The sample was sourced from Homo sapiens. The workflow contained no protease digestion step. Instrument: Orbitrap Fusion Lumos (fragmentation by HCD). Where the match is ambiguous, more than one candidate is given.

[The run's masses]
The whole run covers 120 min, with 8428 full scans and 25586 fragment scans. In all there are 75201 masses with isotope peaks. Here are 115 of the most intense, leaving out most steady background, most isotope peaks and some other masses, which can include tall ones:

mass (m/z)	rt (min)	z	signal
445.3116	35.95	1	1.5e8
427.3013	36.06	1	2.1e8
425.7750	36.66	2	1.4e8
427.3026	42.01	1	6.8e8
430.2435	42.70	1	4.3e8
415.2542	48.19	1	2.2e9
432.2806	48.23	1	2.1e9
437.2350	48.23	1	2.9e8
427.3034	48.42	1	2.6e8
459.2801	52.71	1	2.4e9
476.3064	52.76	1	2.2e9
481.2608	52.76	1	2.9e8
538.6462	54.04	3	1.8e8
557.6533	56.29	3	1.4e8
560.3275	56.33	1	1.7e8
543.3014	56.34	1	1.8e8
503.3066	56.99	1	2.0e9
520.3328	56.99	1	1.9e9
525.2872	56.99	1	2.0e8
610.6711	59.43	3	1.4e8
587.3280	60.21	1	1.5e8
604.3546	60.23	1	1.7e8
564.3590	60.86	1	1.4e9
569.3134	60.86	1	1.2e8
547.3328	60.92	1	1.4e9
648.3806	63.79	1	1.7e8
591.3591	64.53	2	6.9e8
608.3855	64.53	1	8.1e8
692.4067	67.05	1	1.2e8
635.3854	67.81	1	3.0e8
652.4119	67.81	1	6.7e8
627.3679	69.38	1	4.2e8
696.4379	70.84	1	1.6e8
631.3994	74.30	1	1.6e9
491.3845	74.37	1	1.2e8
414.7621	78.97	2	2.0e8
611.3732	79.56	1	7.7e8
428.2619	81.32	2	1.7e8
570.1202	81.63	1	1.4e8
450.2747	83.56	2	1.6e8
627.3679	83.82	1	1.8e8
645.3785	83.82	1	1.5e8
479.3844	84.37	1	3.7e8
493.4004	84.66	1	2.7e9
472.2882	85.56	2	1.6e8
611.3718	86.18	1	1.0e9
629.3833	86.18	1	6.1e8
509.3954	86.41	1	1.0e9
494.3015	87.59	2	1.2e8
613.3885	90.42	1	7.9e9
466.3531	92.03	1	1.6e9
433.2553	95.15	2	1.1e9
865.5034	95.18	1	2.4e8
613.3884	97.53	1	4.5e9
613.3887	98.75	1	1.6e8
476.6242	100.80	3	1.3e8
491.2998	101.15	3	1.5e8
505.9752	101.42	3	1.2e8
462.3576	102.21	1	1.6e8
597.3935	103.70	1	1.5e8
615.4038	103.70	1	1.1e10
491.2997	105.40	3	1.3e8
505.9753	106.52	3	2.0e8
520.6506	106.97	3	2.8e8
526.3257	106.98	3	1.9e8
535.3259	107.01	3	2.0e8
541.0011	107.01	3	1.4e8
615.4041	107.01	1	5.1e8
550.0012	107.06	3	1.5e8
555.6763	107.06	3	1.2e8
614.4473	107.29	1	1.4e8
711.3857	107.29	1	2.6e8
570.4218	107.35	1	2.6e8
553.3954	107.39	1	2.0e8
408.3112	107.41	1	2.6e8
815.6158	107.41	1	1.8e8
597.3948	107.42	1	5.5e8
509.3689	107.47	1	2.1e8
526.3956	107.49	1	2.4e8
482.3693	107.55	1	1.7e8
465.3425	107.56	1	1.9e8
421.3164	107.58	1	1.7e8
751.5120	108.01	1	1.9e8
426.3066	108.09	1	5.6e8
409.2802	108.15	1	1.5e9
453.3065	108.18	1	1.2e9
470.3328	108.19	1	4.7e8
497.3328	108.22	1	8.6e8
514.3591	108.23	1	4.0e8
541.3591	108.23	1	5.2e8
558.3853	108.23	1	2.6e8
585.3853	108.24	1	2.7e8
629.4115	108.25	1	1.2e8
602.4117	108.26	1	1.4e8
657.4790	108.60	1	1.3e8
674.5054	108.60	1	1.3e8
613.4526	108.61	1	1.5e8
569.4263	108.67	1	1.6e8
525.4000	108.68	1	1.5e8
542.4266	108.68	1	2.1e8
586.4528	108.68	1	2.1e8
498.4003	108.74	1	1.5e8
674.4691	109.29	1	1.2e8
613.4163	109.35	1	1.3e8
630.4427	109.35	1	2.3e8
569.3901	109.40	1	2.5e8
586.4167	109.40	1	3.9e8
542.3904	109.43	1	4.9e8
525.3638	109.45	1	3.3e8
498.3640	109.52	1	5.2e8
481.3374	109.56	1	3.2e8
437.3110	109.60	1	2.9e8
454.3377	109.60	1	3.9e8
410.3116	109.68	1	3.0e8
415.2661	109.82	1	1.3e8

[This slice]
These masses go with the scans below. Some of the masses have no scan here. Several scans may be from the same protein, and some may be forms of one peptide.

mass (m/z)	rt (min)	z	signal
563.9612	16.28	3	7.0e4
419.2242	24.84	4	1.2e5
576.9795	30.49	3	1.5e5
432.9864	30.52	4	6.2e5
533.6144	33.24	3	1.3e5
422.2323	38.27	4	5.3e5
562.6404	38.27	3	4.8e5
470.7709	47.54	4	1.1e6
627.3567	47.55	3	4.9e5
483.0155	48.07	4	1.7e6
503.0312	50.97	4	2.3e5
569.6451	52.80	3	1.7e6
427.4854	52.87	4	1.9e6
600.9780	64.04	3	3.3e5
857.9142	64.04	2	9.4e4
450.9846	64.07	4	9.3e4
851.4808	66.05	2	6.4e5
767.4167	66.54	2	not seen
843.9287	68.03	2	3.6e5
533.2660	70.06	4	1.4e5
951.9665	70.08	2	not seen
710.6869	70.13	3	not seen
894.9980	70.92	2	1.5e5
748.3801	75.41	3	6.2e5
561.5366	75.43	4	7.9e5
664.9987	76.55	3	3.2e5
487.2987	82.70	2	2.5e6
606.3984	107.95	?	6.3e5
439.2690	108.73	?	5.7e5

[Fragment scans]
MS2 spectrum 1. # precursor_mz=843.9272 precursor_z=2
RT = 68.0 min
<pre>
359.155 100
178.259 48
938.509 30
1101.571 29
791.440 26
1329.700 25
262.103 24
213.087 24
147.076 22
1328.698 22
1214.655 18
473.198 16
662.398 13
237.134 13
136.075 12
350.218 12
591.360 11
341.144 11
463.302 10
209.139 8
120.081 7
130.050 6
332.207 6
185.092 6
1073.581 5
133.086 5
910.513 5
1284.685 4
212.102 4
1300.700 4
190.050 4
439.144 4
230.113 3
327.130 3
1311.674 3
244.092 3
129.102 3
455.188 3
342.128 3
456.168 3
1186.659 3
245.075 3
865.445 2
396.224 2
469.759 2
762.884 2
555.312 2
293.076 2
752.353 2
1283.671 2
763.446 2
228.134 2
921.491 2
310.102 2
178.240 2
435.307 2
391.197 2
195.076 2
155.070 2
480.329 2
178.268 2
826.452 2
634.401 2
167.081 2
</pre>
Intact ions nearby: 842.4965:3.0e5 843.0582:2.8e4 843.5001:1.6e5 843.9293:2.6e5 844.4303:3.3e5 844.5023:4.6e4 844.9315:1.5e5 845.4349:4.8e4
Matches:
- HVIIQAEFYLNPDQ | 0.99
From: HLA class II histocompatibility antigen, DR alpha chain (HLA-DRA, P01903)
Explained peaks: 120.081 is imm. F, 130.050 is y1-NH3, 136.075 is imm. Y, 147.076 is y1, 185.092 is internal PD-CO, 209.139 is a2, 212.102 is internal NP, 213.087 is internal PD, 228.134 is internal LN, 237.134 is b2, 244.092 is y2-H2O, 245.075 is y2-NH3, 262.103 is y2, 327.130 is internal NPD, 332.207 is b3-H2O, 341.144 is y3-H2O, 342.128 is y3-NH3, 350.218 is b3, 359.155 is y3, 391.197 is internal YLN, 396.224 is b7 2+, 435.307 is a4, 455.188 is y4-H2O, 456.168 is y4-NH3, 463.302 is b4, 469.759 is b8 2+, 473.198 is y4, 591.360 is b5, 634.401 is a6, 662.398 is b6, 763.446 is a7, 791.440 is b7, 910.513 is a8, 938.509 is b8, 1073.581 is a9, 1101.571 is b9, 1186.659 is a10, 1214.655 is b10, 1300.700 is a11, 1311.674 is b11-NH3, 1328.698 is b11, 1329.700 is b11 M+1

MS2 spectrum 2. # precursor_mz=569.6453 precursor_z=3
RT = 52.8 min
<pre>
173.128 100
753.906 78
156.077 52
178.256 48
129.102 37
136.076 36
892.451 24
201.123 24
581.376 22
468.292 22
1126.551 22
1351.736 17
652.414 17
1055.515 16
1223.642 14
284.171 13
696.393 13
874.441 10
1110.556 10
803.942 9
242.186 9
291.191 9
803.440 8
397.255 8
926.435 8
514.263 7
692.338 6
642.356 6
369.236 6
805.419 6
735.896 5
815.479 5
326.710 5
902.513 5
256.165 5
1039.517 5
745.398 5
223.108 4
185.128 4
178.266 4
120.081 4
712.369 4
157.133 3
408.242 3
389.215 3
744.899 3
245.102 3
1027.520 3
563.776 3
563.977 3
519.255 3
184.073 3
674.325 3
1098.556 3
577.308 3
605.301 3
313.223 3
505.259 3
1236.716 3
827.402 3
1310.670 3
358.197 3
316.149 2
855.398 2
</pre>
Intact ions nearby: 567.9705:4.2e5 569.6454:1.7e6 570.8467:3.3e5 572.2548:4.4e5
Matches:
- TVDARVYSYALALKH | 0.99
From: ADP-sugar pyrophosphatase (NUDT5, Q9UKK9)
Explained peaks: 136.076 is imm. Y, 156.077 is y1, 157.133 is internal AL-CO, 173.128 is a2, 185.128 is internal AL, 201.123 is b2, 242.186 is internal LK, 256.165 is internal ALA, 284.171 is y2, 291.191 is y5 2+, 313.223 is internal ALK, 316.149 is b3, 326.710 is y6 2+, 397.255 is y3, 408.242 is y7 2+, 468.292 is y4, 519.255 is b9-H2O 2+, 563.776 is b10 2+, 581.376 is y5, 642.356 is b6, 652.414 is y6, 696.393 is y12 2+, 744.899 is y13-H2O 2+, 745.398 is y13-NH3 2+, 753.906 is y13 2+, 803.440 is y14 2+, 803.942 is y14 2+ M+1, 805.419 is b7, 815.479 is y7, 874.441 is b8-H2O, 892.451 is b8, 902.513 is y8, 1027.520 is a9, 1055.515 is b9, 1098.556 is a10, 1126.551 is b10, 1310.670 is b12

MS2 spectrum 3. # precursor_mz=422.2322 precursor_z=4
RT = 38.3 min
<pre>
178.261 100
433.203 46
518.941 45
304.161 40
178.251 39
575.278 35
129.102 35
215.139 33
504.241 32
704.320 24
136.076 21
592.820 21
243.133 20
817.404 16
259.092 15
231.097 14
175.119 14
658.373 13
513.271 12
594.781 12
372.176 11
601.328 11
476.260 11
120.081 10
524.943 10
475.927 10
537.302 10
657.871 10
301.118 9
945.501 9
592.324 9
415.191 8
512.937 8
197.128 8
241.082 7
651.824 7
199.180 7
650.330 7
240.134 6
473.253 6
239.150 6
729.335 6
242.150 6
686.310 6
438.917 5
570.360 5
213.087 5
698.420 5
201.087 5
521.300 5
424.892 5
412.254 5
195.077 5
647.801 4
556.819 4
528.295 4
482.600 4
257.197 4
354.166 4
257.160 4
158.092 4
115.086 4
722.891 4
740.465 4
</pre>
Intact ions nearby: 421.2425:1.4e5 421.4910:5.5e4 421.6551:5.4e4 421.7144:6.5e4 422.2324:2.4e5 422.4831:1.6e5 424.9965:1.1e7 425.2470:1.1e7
Matches:
- LEEIQKKLEAAEER | 0.99
From: Stathmin (STMN1, P16949) (or a close relative)
Explained peaks: 158.092 is y1-NH3, 175.119 is y1, 201.087 is internal EA, 215.139 is a2, 231.097 is internal EE-CO, 241.082 is internal EE-H2O, 242.150 is internal IQ, 243.133 is b2, 257.160 is internal QK, 257.197 is internal KK, 259.092 is internal EE, 304.161 is y2, 354.166 is b3-H2O, 372.176 is b3, 415.191 is y3-H2O, 433.203 is y3, 438.917 is y11 3+, 473.253 is y8 2+, 504.241 is y4, 524.943 is y13 3+, 528.295 is y9-H2O 2+, 537.302 is y9 2+, 575.278 is y5, 592.324 is y10-H2O 2+, 592.820 is y10-NH3 2+, 601.328 is y10 2+, 657.871 is y11 2+, 658.373 is y11 2+ M+1, 686.310 is y6-H2O, 704.320 is y6, 817.404 is y7, 945.501 is y8

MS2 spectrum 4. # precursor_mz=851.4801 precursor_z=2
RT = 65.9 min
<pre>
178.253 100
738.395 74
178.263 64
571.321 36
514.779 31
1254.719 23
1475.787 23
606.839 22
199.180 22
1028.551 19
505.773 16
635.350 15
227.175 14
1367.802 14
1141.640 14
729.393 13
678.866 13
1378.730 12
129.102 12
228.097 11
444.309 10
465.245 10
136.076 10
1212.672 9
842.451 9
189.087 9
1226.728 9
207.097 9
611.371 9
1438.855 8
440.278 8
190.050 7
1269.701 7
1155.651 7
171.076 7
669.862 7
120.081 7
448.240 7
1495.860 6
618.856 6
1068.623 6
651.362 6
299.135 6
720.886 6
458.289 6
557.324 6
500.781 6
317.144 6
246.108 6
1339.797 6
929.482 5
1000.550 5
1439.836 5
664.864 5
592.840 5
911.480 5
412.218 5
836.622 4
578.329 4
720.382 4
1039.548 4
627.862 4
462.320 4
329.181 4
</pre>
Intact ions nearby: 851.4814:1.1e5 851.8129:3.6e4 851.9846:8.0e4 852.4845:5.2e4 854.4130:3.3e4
Matches:
- LLPPYRQSISVLAGST | 0.99
From: Transcobalamin-2 (TCN2, P20062)
Explained peaks: 136.076 is imm. Y, 189.087 is y2-H2O, 199.180 is a2, 207.097 is y2, 227.175 is b2, 246.108 is y3-H2O, 317.144 is y4-H2O, 329.181 is internal QSI, 448.240 is y5, 578.329 is b10 2+, 618.856 is b11-H2O 2+, 627.862 is b11 2+, 729.393 is y14-H2O 2+, 738.395 is y14 2+, 1068.623 is b9, 1155.651 is b10, 1226.728 is a11, 1254.719 is b11, 1367.802 is b12, 1378.730 is y13, 1475.787 is y14, 1495.860 is b14

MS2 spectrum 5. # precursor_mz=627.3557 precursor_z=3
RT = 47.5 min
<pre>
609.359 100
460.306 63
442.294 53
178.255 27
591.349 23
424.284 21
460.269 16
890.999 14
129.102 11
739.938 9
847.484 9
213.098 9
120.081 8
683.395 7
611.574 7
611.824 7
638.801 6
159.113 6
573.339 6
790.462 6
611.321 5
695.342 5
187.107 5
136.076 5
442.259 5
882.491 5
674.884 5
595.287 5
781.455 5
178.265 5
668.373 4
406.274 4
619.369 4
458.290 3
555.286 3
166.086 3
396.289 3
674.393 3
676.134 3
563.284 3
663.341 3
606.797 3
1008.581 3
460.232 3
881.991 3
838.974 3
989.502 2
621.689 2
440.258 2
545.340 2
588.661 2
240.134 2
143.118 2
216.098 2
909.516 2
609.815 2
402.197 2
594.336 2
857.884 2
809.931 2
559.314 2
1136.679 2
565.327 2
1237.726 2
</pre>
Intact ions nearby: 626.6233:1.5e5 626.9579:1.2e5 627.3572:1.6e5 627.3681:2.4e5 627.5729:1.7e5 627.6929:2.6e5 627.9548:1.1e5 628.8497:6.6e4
Matches:
- VSNTLQTKVQLLDKVHG | 0.99
From: EMILIN-3 (EMILIN3, Q9NT22)
Explained peaks: 159.113 is a2, 187.107 is b2, 213.098 is y2, 402.197 is b4, 440.258 is y4, 555.286 is y5, 565.327 is y15 3+, 594.336 is y16 3+, 619.369 is y11 2+, 668.373 is y6, 674.393 is y12-H2O 2+, 674.884 is y12-NH3 2+, 683.395 is y12 2+, 739.938 is y13 2+, 781.455 is y7, 790.462 is y14 2+, 838.974 is y15-NH3 2+, 847.484 is y15 2+, 881.991 is y16-H2O 2+, 882.491 is y16-NH3 2+, 890.999 is y16 2+, 909.516 is y8, 1008.581 is y9, 1136.679 is y10, 1237.726 is y11

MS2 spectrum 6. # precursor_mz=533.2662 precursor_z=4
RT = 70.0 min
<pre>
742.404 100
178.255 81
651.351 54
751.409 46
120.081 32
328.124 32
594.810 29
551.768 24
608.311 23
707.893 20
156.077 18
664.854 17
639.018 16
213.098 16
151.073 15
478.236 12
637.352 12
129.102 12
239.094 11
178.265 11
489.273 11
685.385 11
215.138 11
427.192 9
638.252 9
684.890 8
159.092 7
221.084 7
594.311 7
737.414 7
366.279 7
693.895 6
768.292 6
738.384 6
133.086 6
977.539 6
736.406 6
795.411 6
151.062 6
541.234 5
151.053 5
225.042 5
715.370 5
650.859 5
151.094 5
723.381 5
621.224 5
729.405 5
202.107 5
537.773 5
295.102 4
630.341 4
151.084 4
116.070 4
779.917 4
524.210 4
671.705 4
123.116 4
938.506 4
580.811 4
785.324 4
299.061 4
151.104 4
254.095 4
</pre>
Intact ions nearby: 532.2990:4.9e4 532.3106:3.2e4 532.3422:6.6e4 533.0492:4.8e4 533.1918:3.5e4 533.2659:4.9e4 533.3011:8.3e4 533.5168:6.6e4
Matches:
- VDDKVNFHFILFNNVDGH | 0.99
From: Ubiquitin carboxyl-terminal hydrolase isozyme L1 (UCHL1, P09936)
Explained peaks: 120.081 is imm. F, 156.077 is y1, 213.098 is y2, 328.124 is y3, 427.192 is y4, 478.236 is b8 2+, 524.210 is y5-NH3, 541.234 is y5, 551.768 is b9 2+, 608.311 is b10 2+, 638.252 is y6-NH3, 664.854 is b11 2+, 738.384 is b12 2+, 785.324 is y7-NH3, 795.411 is b13 2+

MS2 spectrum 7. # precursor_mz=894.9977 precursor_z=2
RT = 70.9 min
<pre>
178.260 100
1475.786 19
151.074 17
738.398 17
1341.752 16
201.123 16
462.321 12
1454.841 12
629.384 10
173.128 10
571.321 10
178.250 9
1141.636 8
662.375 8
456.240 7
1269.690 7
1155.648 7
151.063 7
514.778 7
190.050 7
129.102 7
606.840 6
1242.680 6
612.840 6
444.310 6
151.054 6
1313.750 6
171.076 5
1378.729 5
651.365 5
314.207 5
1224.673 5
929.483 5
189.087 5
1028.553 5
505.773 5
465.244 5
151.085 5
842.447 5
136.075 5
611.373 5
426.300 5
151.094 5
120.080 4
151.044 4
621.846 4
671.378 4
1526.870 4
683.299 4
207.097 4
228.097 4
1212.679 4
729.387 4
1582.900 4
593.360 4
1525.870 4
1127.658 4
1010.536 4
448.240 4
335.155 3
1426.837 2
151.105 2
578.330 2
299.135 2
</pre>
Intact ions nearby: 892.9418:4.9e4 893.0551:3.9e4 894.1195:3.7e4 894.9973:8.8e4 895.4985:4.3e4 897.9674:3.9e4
Against scan 4, the neutral mass is about 87.04 Da heavier. The peaks in common include scan 4's y2, y5, y13, y14 and y14 2+. Moved by the same mass, divided by the ion's charge: scan 4's b2 to 314.207 (b3 here), b9 to 1155.648 (b10 here), b10 to 1242.680 (b11 here), b10 2+ to 621.846 (b11 2+ here), b11 to 1341.752 (b12 here).
Matches:
- SLLPPYRQSISVLAGST | 0.99
From: Transcobalamin-2 (TCN2, P20062)
Explained peaks: 136.075 is imm. Y, 173.128 is a2, 189.087 is y2-H2O, 201.123 is b2, 207.097 is y2, 314.207 is b3, 335.155 is y4, 448.240 is y5, 578.330 is b10 2+, 612.840 is b11-H2O 2+, 621.846 is b11 2+, 662.375 is b12-H2O 2+, 671.378 is b6, 729.387 is y14-H2O 2+, 738.398 is y14 2+, 1127.658 is a10, 1155.648 is b10, 1224.673 is b11-H2O, 1242.680 is b11, 1313.750 is a12, 1341.752 is b12, 1378.729 is y13, 1426.837 is a13, 1454.841 is b13, 1475.786 is y14, 1525.870 is b14, 1526.870 is b14 M+1, 1582.900 is b15

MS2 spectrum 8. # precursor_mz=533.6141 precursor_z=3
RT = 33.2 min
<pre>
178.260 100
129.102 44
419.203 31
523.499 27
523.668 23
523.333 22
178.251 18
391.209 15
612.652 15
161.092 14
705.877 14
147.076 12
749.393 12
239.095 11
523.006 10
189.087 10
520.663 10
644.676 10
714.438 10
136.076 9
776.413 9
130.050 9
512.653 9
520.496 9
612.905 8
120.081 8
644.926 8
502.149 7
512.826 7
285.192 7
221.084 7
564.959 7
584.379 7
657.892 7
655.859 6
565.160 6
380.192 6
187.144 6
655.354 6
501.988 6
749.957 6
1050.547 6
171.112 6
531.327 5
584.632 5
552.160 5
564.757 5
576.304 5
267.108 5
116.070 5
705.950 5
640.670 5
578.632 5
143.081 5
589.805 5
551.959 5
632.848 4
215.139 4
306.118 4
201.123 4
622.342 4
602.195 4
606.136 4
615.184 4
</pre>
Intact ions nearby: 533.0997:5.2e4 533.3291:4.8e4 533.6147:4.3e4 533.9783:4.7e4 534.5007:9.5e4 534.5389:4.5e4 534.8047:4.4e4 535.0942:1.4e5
Matches:
- TSTLEYKTTKADIQ | 0.90
From: CD166 antigen (ALCAM, Q13740)
Explained peaks: 130.050 is y1-NH3, 136.076 is imm. Y, 147.076 is y1, 161.092 is a2, 189.087 is b2, 589.805 is y10-H2O 2+, 655.354 is y11 2+, 655.859 is y11 2+ M+1, 705.877 is y12 2+, 749.393 is y13 2+, 776.413 is y7, 1050.547 is y9-NH3

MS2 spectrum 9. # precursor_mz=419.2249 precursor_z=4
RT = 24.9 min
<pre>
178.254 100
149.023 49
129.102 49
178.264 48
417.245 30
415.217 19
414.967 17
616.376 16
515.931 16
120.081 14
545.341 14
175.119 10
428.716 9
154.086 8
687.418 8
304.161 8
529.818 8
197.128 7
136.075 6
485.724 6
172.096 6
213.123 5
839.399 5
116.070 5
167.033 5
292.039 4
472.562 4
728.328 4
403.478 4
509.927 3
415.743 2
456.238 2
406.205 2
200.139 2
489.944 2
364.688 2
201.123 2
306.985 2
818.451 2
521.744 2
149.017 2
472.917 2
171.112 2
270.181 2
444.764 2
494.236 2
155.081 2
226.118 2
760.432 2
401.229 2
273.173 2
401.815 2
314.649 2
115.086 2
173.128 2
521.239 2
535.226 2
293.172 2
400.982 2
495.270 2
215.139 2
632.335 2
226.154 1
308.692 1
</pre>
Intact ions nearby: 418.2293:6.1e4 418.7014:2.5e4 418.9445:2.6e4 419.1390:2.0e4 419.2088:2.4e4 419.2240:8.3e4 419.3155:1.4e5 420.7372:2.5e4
Matches:
- KENREAQMAAKLER | 0.99
From: Stathmin (STMN1, P16949)
Explained peaks: 175.119 is y1, 273.173 is y4 2+, 304.161 is y2, 308.692 is y5 2+, 364.688 is b6 2+, 414.967 is precursor-NH3 4+, 415.217 is precursor-NH3 4+ M+1, 417.245 is y3, 428.716 is b7 2+, 472.917 is y12 3+, 485.724 is b8-NH3 2+, 494.236 is b8 2+, 515.931 is y13 3+, 521.239 is b9-NH3 2+, 521.744 is b9-NH3 2+ M+1, 545.341 is y4, 616.376 is y5, 687.418 is y6, 818.451 is y7, 839.399 is b7-NH3

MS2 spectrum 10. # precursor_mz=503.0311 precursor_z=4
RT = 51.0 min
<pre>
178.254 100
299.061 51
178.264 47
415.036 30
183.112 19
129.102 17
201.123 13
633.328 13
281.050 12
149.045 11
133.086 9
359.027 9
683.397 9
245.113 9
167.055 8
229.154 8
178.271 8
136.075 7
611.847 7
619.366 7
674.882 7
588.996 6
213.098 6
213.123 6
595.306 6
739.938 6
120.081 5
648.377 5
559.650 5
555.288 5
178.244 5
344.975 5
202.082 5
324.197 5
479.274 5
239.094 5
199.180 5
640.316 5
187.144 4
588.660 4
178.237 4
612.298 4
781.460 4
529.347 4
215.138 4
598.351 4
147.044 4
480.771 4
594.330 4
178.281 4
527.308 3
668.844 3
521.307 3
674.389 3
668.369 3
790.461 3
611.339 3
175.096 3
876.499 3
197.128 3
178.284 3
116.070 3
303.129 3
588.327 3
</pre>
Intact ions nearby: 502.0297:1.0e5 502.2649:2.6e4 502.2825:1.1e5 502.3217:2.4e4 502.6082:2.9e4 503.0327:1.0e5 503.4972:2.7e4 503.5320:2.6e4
Relative to scan 5, this peptide measures about 129.05 Da heavier. The peaks in common include scan 5's y5, y6, y7, y11 2+, y12 2+, y13 2+, y14 2+ and y16 3+.
Matches:
- EVSNTLQTKVQLLDKVHG | 0.90
From: EMILIN-3 (EMILIN3, Q9NT22)
Explained peaks: 201.123 is a2, 213.098 is y2, 527.308 is y14 3+, 555.288 is y5, 594.330 is y16 3+, 619.366 is y11 2+, 668.369 is y6, 674.389 is y12-H2O 2+, 674.882 is y12-NH3 2+, 683.397 is y12 2+, 739.938 is y13 2+, 781.460 is y7, 790.461 is y14 2+

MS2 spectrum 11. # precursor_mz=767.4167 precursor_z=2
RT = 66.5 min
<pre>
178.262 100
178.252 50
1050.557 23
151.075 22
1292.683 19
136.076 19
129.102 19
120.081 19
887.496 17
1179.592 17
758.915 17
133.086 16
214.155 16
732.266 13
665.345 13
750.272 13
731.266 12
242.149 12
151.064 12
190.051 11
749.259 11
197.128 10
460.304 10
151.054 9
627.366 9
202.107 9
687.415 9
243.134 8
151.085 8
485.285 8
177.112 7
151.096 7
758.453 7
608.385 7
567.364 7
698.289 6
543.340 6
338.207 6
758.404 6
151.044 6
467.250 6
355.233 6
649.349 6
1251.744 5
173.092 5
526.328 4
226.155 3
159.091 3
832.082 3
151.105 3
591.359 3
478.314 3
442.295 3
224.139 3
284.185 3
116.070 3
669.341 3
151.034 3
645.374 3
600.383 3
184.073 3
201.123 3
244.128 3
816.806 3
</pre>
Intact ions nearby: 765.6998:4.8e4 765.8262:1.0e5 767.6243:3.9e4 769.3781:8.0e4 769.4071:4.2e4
Matches:
- QLLEYEASAAGLIR | 0.99
From: Dipeptidyl peptidase 3 (DPP3, Q9NY33)
Explained peaks: 136.076 is imm. Y, 214.155 is a2, 224.139 is b2-H2O, 242.149 is b2, 338.207 is b3-NH3, 355.233 is b3, 467.250 is b4-NH3, 600.383 is y6, 687.415 is y7, 758.404 is precursor-H2O 2+, 758.453 is y8, 887.496 is y9, 1050.557 is y10, 1179.592 is y11, 1292.683 is y12

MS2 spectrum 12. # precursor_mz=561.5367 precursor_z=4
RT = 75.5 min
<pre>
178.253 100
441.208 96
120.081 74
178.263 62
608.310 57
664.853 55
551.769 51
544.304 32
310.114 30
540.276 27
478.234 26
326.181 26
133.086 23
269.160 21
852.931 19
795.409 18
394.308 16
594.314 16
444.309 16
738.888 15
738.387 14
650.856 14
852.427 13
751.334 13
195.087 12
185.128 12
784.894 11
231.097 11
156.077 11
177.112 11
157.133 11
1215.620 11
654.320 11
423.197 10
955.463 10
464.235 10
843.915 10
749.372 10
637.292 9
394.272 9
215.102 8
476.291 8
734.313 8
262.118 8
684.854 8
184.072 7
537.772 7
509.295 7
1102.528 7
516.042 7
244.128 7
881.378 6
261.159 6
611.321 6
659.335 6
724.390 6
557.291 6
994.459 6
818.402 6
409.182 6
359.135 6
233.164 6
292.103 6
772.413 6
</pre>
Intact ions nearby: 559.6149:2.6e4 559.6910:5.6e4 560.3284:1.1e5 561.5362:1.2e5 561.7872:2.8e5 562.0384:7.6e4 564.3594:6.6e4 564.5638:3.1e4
Compared with scan 6, this peptide measures about 113.08 Da heavier. Recurring here: that scan's b8 2+, b9 2+, b10 2+, b11 2+, b12 2+ and b13 2+. Moved by the same mass: scan 6's y1 to 269.160 (y2 here), y2 to 326.181 (y3 here), y3 to 441.208 (y4 here), y4 to 540.276 (y5 here), y5 to 654.320 (y6 here).
Matches:
- VDDKVNFHFILFNNVDGHL | 0.99
From: Ubiquitin carboxyl-terminal hydrolase isozyme L1 (UCHL1, P09936)
Explained peaks: 120.081 is imm. F, 195.087 is internal GH, 215.102 is b2, 233.164 is internal FI-CO, 244.128 is internal DK, 261.159 is internal FI, 262.118 is internal NF, 269.160 is y2, 310.114 is internal DGH, 326.181 is y3, 409.182 is internal VDGH, 423.197 is y4-H2O, 441.208 is y4, 478.234 is b8 2+, 540.276 is y5, 551.769 is b9 2+, 557.291 is b5, 608.310 is b10 2+, 637.292 is y6-NH3, 654.320 is y6, 664.853 is b11 2+, 738.387 is b12 2+, 738.888 is b12 2+ M+1, 751.334 is y7-NH3, 795.409 is b13 2+, 818.402 is b7, 843.915 is y14 2+, 852.427 is b14 2+, 852.931 is b14 2+ M+1, 955.463 is b8, 1102.528 is b9, 1215.620 is b10

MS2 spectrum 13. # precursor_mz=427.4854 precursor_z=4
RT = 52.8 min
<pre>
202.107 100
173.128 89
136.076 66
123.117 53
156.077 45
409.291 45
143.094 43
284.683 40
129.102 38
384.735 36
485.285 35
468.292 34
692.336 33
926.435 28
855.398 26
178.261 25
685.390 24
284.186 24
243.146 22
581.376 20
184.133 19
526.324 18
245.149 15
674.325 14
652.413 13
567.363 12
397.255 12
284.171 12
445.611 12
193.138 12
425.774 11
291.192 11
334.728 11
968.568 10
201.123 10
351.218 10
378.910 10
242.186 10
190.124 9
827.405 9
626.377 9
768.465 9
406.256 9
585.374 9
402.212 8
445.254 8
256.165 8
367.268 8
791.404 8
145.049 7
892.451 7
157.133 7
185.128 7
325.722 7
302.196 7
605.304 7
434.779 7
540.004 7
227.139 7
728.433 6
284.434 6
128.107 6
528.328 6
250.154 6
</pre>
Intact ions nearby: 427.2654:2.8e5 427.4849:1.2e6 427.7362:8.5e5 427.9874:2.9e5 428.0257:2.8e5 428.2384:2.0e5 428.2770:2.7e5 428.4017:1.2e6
Same neutral mass as scan 2, in a different charge state and at about the same time. Shared peaks include that scan's b8, y1, y2, y3, y4, y5, y5 2+ and y6.
Matches:
- TVDARVYSYALALKH | 0.99
From: ADP-sugar pyrophosphatase (NUDT5, Q9UKK9)
Explained peaks: 136.076 is imm. Y, 156.077 is y1, 173.128 is a2, 201.123 is b2, 256.165 is internal ALA, 284.171 is y2, 291.192 is y5 2+, 397.255 is y3, 468.292 is y4, 581.376 is y5, 652.413 is y6, 892.451 is b8

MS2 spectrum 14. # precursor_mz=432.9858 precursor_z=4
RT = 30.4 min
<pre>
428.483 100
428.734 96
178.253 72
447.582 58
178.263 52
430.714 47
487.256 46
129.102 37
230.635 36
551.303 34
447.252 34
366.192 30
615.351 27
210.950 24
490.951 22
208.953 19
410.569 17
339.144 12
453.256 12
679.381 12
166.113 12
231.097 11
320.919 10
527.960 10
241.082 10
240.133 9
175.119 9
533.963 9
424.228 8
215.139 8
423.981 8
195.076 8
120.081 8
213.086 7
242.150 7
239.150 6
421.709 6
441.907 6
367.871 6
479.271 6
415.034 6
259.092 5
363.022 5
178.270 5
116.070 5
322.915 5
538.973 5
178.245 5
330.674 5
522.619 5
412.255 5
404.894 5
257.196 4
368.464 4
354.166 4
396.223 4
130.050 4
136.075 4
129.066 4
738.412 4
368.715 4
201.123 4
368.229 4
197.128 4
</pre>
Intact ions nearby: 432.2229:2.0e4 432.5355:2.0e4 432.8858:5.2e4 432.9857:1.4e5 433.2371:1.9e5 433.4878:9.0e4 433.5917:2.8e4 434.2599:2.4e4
Matches:
- EEIQKKLEAAEERR | 0.99
From: Stathmin (STMN1, P16949) (or a close relative)
Explained peaks: 166.113 is y2 2+, 175.119 is y1, 230.635 is y3 2+, 231.097 is a2, 241.082 is b2-H2O, 242.150 is internal IQ, 257.196 is internal KK, 259.092 is b2, 330.674 is y5 2+, 354.166 is b3-H2O, 366.192 is y6 2+, 367.871 is y9 3+, 368.464 is y12 4+, 368.715 is y12 4+ M+1, 410.569 is y10 3+, 421.709 is y7-H2O 2+, 428.483 is precursor-H2O 4+, 428.734 is precursor-NH3 4+, 430.714 is y7 2+, 453.256 is y11 3+, 487.256 is y8 2+, 490.951 is y12 3+, 533.963 is y13 3+, 551.303 is y9 2+, 615.351 is y10 2+, 679.381 is y11 2+, 738.412 is b6-H2O

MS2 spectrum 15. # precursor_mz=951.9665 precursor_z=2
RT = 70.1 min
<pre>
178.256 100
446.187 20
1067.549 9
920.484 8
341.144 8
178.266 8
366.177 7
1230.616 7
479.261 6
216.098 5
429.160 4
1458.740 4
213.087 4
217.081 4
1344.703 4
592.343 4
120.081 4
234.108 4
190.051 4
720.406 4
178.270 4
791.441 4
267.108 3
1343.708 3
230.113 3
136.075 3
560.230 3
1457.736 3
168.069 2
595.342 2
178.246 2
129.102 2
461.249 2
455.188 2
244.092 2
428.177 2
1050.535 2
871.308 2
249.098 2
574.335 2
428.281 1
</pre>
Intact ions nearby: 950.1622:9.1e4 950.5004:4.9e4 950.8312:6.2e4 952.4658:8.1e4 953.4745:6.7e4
Matches:
- EHVIIQAEFYLNPDQS | 0.99
From: HLA class II histocompatibility antigen, DR alpha chain (HLA-DRA, P01903)
Explained peaks: 120.081 is imm. F, 136.075 is imm. Y, 213.087 is internal PD, 216.098 is y2-H2O, 217.081 is y2-NH3, 234.108 is y2, 244.092 is internal DQ, 249.098 is b2-H2O, 267.108 is b2, 341.144 is internal PDQ, 366.177 is b3, 428.177 is y4-H2O, 429.160 is y4-NH3, 446.187 is y4, 455.188 is internal NPDQ, 461.249 is b4-H2O, 479.261 is b4, 560.230 is y5, 574.335 is b5-H2O, 592.343 is b5, 720.406 is b6, 791.441 is b7, 920.484 is b8, 1067.549 is b9, 1230.616 is b10, 1343.708 is b11, 1344.703 is b11 M+1, 1457.736 is b12, 1458.740 is b12 M+1

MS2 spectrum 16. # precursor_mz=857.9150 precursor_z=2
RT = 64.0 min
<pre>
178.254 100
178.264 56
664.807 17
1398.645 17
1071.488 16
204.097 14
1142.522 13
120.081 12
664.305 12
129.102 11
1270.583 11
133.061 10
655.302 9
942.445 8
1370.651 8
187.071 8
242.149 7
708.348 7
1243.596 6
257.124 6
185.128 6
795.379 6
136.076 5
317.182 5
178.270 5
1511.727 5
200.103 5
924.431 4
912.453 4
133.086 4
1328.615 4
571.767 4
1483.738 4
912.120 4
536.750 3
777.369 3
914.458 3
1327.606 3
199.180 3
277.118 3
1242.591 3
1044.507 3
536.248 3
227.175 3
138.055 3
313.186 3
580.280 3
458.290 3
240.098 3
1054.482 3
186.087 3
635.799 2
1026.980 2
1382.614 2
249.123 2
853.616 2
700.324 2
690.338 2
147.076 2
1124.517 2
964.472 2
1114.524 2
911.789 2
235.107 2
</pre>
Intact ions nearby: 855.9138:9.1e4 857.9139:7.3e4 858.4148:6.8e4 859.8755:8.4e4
Matches:
- EFGRFASFEAQGALAN | 0.99
From: HLA class II histocompatibility antigen, DR alpha chain (HLA-DRA, P01903)
Explained peaks: 120.081 is imm. F, 133.061 is y1, 186.087 is y2-H2O, 187.071 is y2-NH3, 204.097 is y2, 242.149 is internal GAL, 249.123 is a2, 257.124 is internal AQG, 277.118 is b2, 313.186 is internal GALA, 317.182 is y3, 536.248 is b9 2+, 536.750 is b9 2+ M+1, 571.767 is b10 2+, 635.799 is b11 2+, 655.302 is b12-H2O 2+, 664.305 is b12 2+, 664.807 is b12 2+ M+1, 690.338 is b6-H2O, 708.348 is b6, 777.369 is b7-H2O, 795.379 is b7, 924.431 is b8-H2O, 942.445 is b8, 1071.488 is b9, 1114.524 is a10, 1124.517 is b10-H2O, 1142.522 is b10, 1242.591 is a11, 1270.583 is b11, 1327.606 is b12, 1328.615 is b12 M+1, 1370.651 is a13, 1398.645 is b13, 1483.738 is a14, 1511.727 is b14

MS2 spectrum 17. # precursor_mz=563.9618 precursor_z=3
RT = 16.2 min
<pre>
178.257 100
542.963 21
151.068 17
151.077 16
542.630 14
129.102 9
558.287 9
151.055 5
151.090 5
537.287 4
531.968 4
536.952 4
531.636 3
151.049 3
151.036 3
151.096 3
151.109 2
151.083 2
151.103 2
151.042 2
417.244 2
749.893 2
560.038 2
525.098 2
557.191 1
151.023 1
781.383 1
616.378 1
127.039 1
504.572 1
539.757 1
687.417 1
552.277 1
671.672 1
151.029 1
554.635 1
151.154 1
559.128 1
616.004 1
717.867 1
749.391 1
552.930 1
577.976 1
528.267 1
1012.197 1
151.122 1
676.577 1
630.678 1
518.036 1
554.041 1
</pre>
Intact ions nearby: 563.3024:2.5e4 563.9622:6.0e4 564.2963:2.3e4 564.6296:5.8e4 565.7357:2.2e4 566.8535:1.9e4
Against scan 9, the neutral mass is about 15.99 Da heavier. Shared peaks include that scan's y3, y5 and y6.
Matches:
- KENREAQM[Oxidation]AAKLER | 0.90
From: Stathmin (STMN1, P16949)
Explained peaks: 417.244 is y3, 542.630 is precursor-CH4SO 3+, 542.963 is precursor-CH4SO 3+ M+1, 558.287 is precursor-NH3 3+, 616.378 is y5, 687.417 is y6, 749.391 is b13-H2O 2+, 749.893 is b13-H2O 2+ M+1, 781.383 is y13 2+

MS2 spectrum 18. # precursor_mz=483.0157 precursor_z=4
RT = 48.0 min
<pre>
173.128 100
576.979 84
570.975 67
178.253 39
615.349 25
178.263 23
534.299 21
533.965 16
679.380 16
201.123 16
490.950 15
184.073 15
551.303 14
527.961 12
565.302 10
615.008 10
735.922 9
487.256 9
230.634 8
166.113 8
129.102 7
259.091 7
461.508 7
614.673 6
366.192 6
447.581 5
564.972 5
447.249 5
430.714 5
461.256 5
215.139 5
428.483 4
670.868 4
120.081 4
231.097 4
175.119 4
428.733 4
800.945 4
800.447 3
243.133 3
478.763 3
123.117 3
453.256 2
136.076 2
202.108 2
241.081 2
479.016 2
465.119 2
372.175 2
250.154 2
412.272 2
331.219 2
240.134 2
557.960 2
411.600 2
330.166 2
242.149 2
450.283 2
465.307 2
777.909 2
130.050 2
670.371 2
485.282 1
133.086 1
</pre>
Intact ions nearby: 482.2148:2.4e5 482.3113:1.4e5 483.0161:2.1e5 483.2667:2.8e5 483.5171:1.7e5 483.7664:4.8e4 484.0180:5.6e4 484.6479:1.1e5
Relative to scan 14, the neutral mass is about 200.12 Da heavier. Recurring here: scan 14's y7 2+, y8 2+, y9 2+, y10 2+, y11 2+, y11 3+, y12 3+ and y13 3+.
Matches:
- SLEEIQKKLEAAEERR | 0.99
From: Stathmin (STMN1, P16949) (or a close relative)
Explained peaks: 166.113 is y2 2+, 173.128 is a2, 175.119 is y1, 201.123 is b2, 215.139 is internal LE-CO, 230.634 is y3 2+, 231.097 is internal EE-CO, 241.081 is internal EE-H2O, 242.149 is internal IQ, 243.133 is internal LE, 259.091 is internal EE, 330.166 is b3, 331.219 is y2, 366.192 is y6 2+, 372.175 is internal LEE, 430.714 is y7 2+, 447.581 is b12 3+, 453.256 is y11 3+, 461.256 is y15 4+, 461.508 is y15 4+ M+1, 478.763 is precursor-NH3 4+, 479.016 is precursor-NH3 4+ M+1, 487.256 is y8 2+, 490.950 is y12 3+, 533.965 is y13 3+, 534.299 is y13 3+ M+1, 551.303 is y9 2+, 576.979 is y14 3+, 614.673 is y15 3+, 615.008 is y15 3+ M+1, 615.349 is y10 2+, 670.371 is y11-H2O 2+, 670.868 is b12 2+, 679.380 is y11 2+, 735.922 is y12 2+, 800.447 is y13 2+, 800.945 is y13 2+ M+1

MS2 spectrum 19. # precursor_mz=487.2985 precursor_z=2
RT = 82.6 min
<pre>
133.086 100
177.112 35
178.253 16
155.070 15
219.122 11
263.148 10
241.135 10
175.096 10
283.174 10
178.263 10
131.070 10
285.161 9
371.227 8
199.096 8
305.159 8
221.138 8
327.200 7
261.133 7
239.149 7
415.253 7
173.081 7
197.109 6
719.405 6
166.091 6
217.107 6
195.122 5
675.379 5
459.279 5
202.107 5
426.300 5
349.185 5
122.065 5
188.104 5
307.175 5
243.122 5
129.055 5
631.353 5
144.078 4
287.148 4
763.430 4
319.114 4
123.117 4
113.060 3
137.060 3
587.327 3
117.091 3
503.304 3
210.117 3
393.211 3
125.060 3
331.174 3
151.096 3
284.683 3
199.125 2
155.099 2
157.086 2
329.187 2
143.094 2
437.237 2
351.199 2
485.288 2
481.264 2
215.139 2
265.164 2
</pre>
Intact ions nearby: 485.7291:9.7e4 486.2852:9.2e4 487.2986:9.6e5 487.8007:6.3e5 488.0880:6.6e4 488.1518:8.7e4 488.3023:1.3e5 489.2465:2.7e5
Matches: none found

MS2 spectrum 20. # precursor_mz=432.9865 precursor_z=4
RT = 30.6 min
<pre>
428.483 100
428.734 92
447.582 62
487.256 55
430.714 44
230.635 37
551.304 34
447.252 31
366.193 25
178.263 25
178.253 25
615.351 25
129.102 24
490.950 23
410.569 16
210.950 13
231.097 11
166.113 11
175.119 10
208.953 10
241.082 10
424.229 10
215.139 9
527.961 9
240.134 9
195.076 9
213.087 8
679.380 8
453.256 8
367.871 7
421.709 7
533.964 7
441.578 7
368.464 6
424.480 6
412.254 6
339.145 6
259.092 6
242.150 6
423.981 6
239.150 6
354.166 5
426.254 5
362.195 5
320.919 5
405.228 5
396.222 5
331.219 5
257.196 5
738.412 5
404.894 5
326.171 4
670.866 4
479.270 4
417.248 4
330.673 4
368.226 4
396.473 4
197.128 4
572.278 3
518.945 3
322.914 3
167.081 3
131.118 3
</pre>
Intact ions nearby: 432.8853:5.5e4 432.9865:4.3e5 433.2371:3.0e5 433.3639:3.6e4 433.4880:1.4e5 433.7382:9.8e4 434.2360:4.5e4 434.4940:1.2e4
The same precursor as scan 14 and at about the same time. The peaks in common include scan 14's y9 3+, y10 2+, y10 3+, y11 2+, y11 3+, y12 3+, y12 4+ and y13 3+.
Matches:
- EEIQKKLEAAEERR | 0.99
From: Stathmin (STMN1, P16949) (or a close relative)
Explained peaks: 166.113 is y2 2+, 175.119 is y1, 230.635 is y3 2+, 231.097 is a2, 241.082 is b2-H2O, 242.150 is internal IQ, 257.196 is internal KK, 259.092 is b2, 330.673 is y5 2+, 331.219 is y2, 354.166 is b3-H2O, 366.193 is y6 2+, 367.871 is y9 3+, 368.464 is y12 4+, 410.569 is y10 3+, 421.709 is y7-H2O 2+, 426.254 is b7-H2O 2+, 428.483 is precursor-H2O 4+, 428.734 is precursor-NH3 4+, 430.714 is y7 2+, 453.256 is y11 3+, 487.256 is y8 2+, 490.950 is y12 3+, 518.945 is b13 3+, 533.964 is y13 3+, 551.304 is y9 2+, 572.278 is y4-NH3, 615.351 is y10 2+, 670.866 is y11-NH3 2+, 679.380 is y11 2+, 738.412 is b6-H2O

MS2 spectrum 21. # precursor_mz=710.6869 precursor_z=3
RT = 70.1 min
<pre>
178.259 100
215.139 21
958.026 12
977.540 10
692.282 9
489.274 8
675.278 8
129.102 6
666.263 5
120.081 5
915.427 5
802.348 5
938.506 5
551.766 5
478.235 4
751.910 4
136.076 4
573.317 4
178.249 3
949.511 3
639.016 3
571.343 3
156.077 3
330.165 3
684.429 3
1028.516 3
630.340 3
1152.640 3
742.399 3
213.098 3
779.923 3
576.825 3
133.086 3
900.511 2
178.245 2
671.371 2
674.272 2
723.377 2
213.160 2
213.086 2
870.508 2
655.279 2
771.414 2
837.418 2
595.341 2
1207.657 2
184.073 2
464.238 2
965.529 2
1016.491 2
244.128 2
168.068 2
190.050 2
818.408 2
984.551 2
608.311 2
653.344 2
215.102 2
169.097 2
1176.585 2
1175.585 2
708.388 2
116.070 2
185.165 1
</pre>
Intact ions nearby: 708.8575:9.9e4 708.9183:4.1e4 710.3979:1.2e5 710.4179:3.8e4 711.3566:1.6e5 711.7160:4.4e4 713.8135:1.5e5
Same neutral mass as scan 6, in a different charge state and at about the same time. Recurring here: that scan's b8 2+, b9 2+, b10 2+, y1 and y2.
Matches:
- VDDKVNFHFILFNNVDGH | 0.90
From: Ubiquitin carboxyl-terminal hydrolase isozyme L1 (UCHL1, P09936)
Explained peaks: 120.081 is imm. F, 156.077 is y1, 213.098 is y2, 215.102 is b2, 478.235 is b8 2+, 551.766 is b9 2+, 608.311 is b10 2+, 655.279 is y6, 802.348 is y7, 818.408 is b7, 915.427 is y8, 1028.516 is y9, 1175.585 is y10, 1176.585 is y10 M+1
Probably co-isolated: IRYTKLSDPANWLKIDPV (3+, m/z 710.40): 215.139 is y2, 330.165 is y3, 571.343 is y5, 684.429 is y6, 870.508 is y7, 977.540 is b8, 984.551 is y8, 1152.640 is y10

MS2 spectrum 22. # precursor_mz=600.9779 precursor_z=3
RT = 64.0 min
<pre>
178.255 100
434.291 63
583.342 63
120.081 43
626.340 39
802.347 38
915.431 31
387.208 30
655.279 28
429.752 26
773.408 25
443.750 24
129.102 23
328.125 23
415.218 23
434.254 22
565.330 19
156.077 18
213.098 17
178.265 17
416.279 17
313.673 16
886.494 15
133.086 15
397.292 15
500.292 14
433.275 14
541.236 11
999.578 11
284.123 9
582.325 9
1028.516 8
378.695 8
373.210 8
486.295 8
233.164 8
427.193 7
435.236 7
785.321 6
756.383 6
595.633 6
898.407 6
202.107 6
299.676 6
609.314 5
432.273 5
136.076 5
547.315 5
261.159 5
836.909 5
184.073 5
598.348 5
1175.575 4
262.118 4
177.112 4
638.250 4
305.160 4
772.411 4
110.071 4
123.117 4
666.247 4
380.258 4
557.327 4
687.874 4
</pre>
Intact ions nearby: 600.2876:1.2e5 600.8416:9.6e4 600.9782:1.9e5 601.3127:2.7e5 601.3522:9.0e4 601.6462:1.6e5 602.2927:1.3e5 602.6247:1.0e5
Relative to scan 6, this peptide measures about 329.12 Da lighter. Recurring here: scan 6's y1, y2, y3, y4 and y5. Moved by the same mass, divided by the ion's charge: scan 6's b8 2+ to 313.673 (b5 2+ here), b9 2+ to 387.208 (b6 2+ here), b10 2+ to 443.750 (b7 2+ here), b11 2+ to 500.292 (b8 2+ here).
Matches:
- KVNFHFILFNNVDGH | 0.99
From: Ubiquitin carboxyl-terminal hydrolase isozyme L1 (UCHL1, P09936)
Explained peaks: 110.071 is imm. H, 120.081 is imm. F, 156.077 is y1, 213.098 is y2, 233.164 is internal FI-CO, 261.159 is internal FI, 262.118 is y5-H2O 2+, 305.160 is b5-NH3 2+, 313.673 is b5 2+, 328.125 is y3, 378.695 is b6-NH3 2+, 387.208 is b6 2+, 427.193 is y4, 435.236 is b7-NH3 2+, 443.750 is b7 2+, 500.292 is b8 2+, 541.236 is y5, 598.348 is a5, 609.314 is b5-NH3, 626.340 is b5, 638.250 is y6-NH3, 655.279 is y6, 687.874 is b11 2+, 756.383 is b6-NH3, 773.408 is b6, 785.321 is y7-NH3, 802.347 is y7, 836.909 is y14 2+, 886.494 is b7, 898.407 is y8-NH3, 915.431 is y8, 999.578 is b8, 1028.516 is y9, 1175.575 is y10

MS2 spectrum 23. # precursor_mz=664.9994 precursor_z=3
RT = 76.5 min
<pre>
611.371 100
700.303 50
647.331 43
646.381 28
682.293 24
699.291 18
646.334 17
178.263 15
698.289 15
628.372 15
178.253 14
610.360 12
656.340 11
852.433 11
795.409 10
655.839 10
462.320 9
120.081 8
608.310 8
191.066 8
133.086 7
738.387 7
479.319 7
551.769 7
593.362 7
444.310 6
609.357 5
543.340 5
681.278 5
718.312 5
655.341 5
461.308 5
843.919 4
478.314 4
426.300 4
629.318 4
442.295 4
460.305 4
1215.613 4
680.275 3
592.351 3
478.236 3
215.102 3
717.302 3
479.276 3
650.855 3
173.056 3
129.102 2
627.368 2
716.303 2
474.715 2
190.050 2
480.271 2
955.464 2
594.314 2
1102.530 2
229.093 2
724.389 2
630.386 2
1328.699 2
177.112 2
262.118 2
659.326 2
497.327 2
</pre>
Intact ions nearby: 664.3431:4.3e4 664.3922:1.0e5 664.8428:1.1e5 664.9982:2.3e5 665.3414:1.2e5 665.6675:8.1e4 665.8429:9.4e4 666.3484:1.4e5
Compared with scan 6, this peptide measures about 137.06 Da lighter. Shared peaks include that scan's b8 2+, b9 2+, b10 2+, b12 2+ and b13 2+. Shifted by that mass: that scan's y3 to 191.066 (y2 here).
Matches:
- VDDKVNFHFILFNNVDG | 0.99
From: Ubiquitin carboxyl-terminal hydrolase isozyme L1 (UCHL1, P09936)
Explained peaks: 120.081 is imm. F, 173.056 is y2-H2O, 191.066 is y2, 215.102 is b2, 478.236 is b8 2+, 551.769 is b9 2+, 608.310 is b10 2+, 656.340 is b11-NH3 2+, 659.326 is precursor-NH3 3+, 738.387 is b12 2+, 795.409 is b13 2+, 843.919 is b14-NH3 2+, 852.433 is b14 2+, 955.464 is b8, 1102.530 is b9, 1215.613 is b10, 1328.699 is b11

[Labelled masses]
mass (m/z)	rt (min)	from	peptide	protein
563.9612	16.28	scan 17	KENREAQM[Oxidation]AAKLER	STMN1
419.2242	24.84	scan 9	KENREAQMAAKLER	STMN1
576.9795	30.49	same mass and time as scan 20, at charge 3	EEIQKKLEAAEERR	STMN1 (or a close relative)
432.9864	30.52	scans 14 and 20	EEIQKKLEAAEERR	STMN1 (or a close relative)
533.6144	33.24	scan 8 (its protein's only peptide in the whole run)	TSTLEYKTTKADIQ	ALCAM (rests on one peptide)
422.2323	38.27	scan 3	LEEIQKKLEAAEER	STMN1 (or a close relative)
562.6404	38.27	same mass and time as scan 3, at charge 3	LEEIQKKLEAAEER	STMN1 (or a close relative)
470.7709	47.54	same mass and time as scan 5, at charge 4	VSNTLQTKVQLLDKVHG	EMILIN3
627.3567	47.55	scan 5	VSNTLQTKVQLLDKVHG	EMILIN3
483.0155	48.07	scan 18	SLEEIQKKLEAAEERR	STMN1 (or a close relative)
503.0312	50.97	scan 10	EVSNTLQTKVQLLDKVHG	EMILIN3
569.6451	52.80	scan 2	TVDARVYSYALALKH	NUDT5
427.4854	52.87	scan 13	TVDARVYSYALALKH	NUDT5
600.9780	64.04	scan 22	KVNFHFILFNNVDGH	UCHL1
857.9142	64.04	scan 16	EFGRFASFEAQGALAN	HLA-DRA
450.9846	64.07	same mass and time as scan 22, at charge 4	KVNFHFILFNNVDGH	UCHL1
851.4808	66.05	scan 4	LLPPYRQSISVLAGST	TCN2
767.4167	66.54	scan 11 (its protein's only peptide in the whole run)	QLLEYEASAAGLIR	DPP3 (rests on one peptide)
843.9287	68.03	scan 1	HVIIQAEFYLNPDQ	HLA-DRA
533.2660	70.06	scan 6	VDDKVNFHFILFNNVDGH	UCHL1
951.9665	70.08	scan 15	EHVIIQAEFYLNPDQS	HLA-DRA
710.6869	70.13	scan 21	VDDKVNFHFILFNNVDGH	UCHL1
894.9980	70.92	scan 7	SLLPPYRQSISVLAGST	TCN2
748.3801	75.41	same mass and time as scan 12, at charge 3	VDDKVNFHFILFNNVDGHL	UCHL1
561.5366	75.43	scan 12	VDDKVNFHFILFNNVDGHL	UCHL1
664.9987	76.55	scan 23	VDDKVNFHFILFNNVDG	UCHL1
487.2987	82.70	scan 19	unknown	-
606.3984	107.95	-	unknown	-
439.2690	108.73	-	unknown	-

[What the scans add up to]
- Scans 1, 15 and 16: 3 peptides of HLA class II histocompatibility antigen, DR alpha chain (HLA-DRA, P01903). These scans cover residues 29-44 and 72-87 of its 254 residues.
- Scans 3, 9, 14, 17, 18 and 20: 4 peptides of Stathmin (STMN1, P16949). These scans cover residues 46-61 and 109-122 of its 149 residues. 3 of the peptides could also come from a close relative.
- Scans 4 and 7: 2 peptides of Transcobalamin-2 (TCN2, P20062). These scans cover residues 338-354 of its 427 residues.
- Scans 5 and 10: 2 peptides of EMILIN-3 (EMILIN3, Q9NT22). These scans cover residues 257-274 of its 766 residues.
- Scans 6, 12, 21, 22 and 23: 4 peptides of Ubiquitin carboxyl-terminal hydrolase isozyme L1 (UCHL1, P09936). These scans cover residues 154-172 of its 223 residues.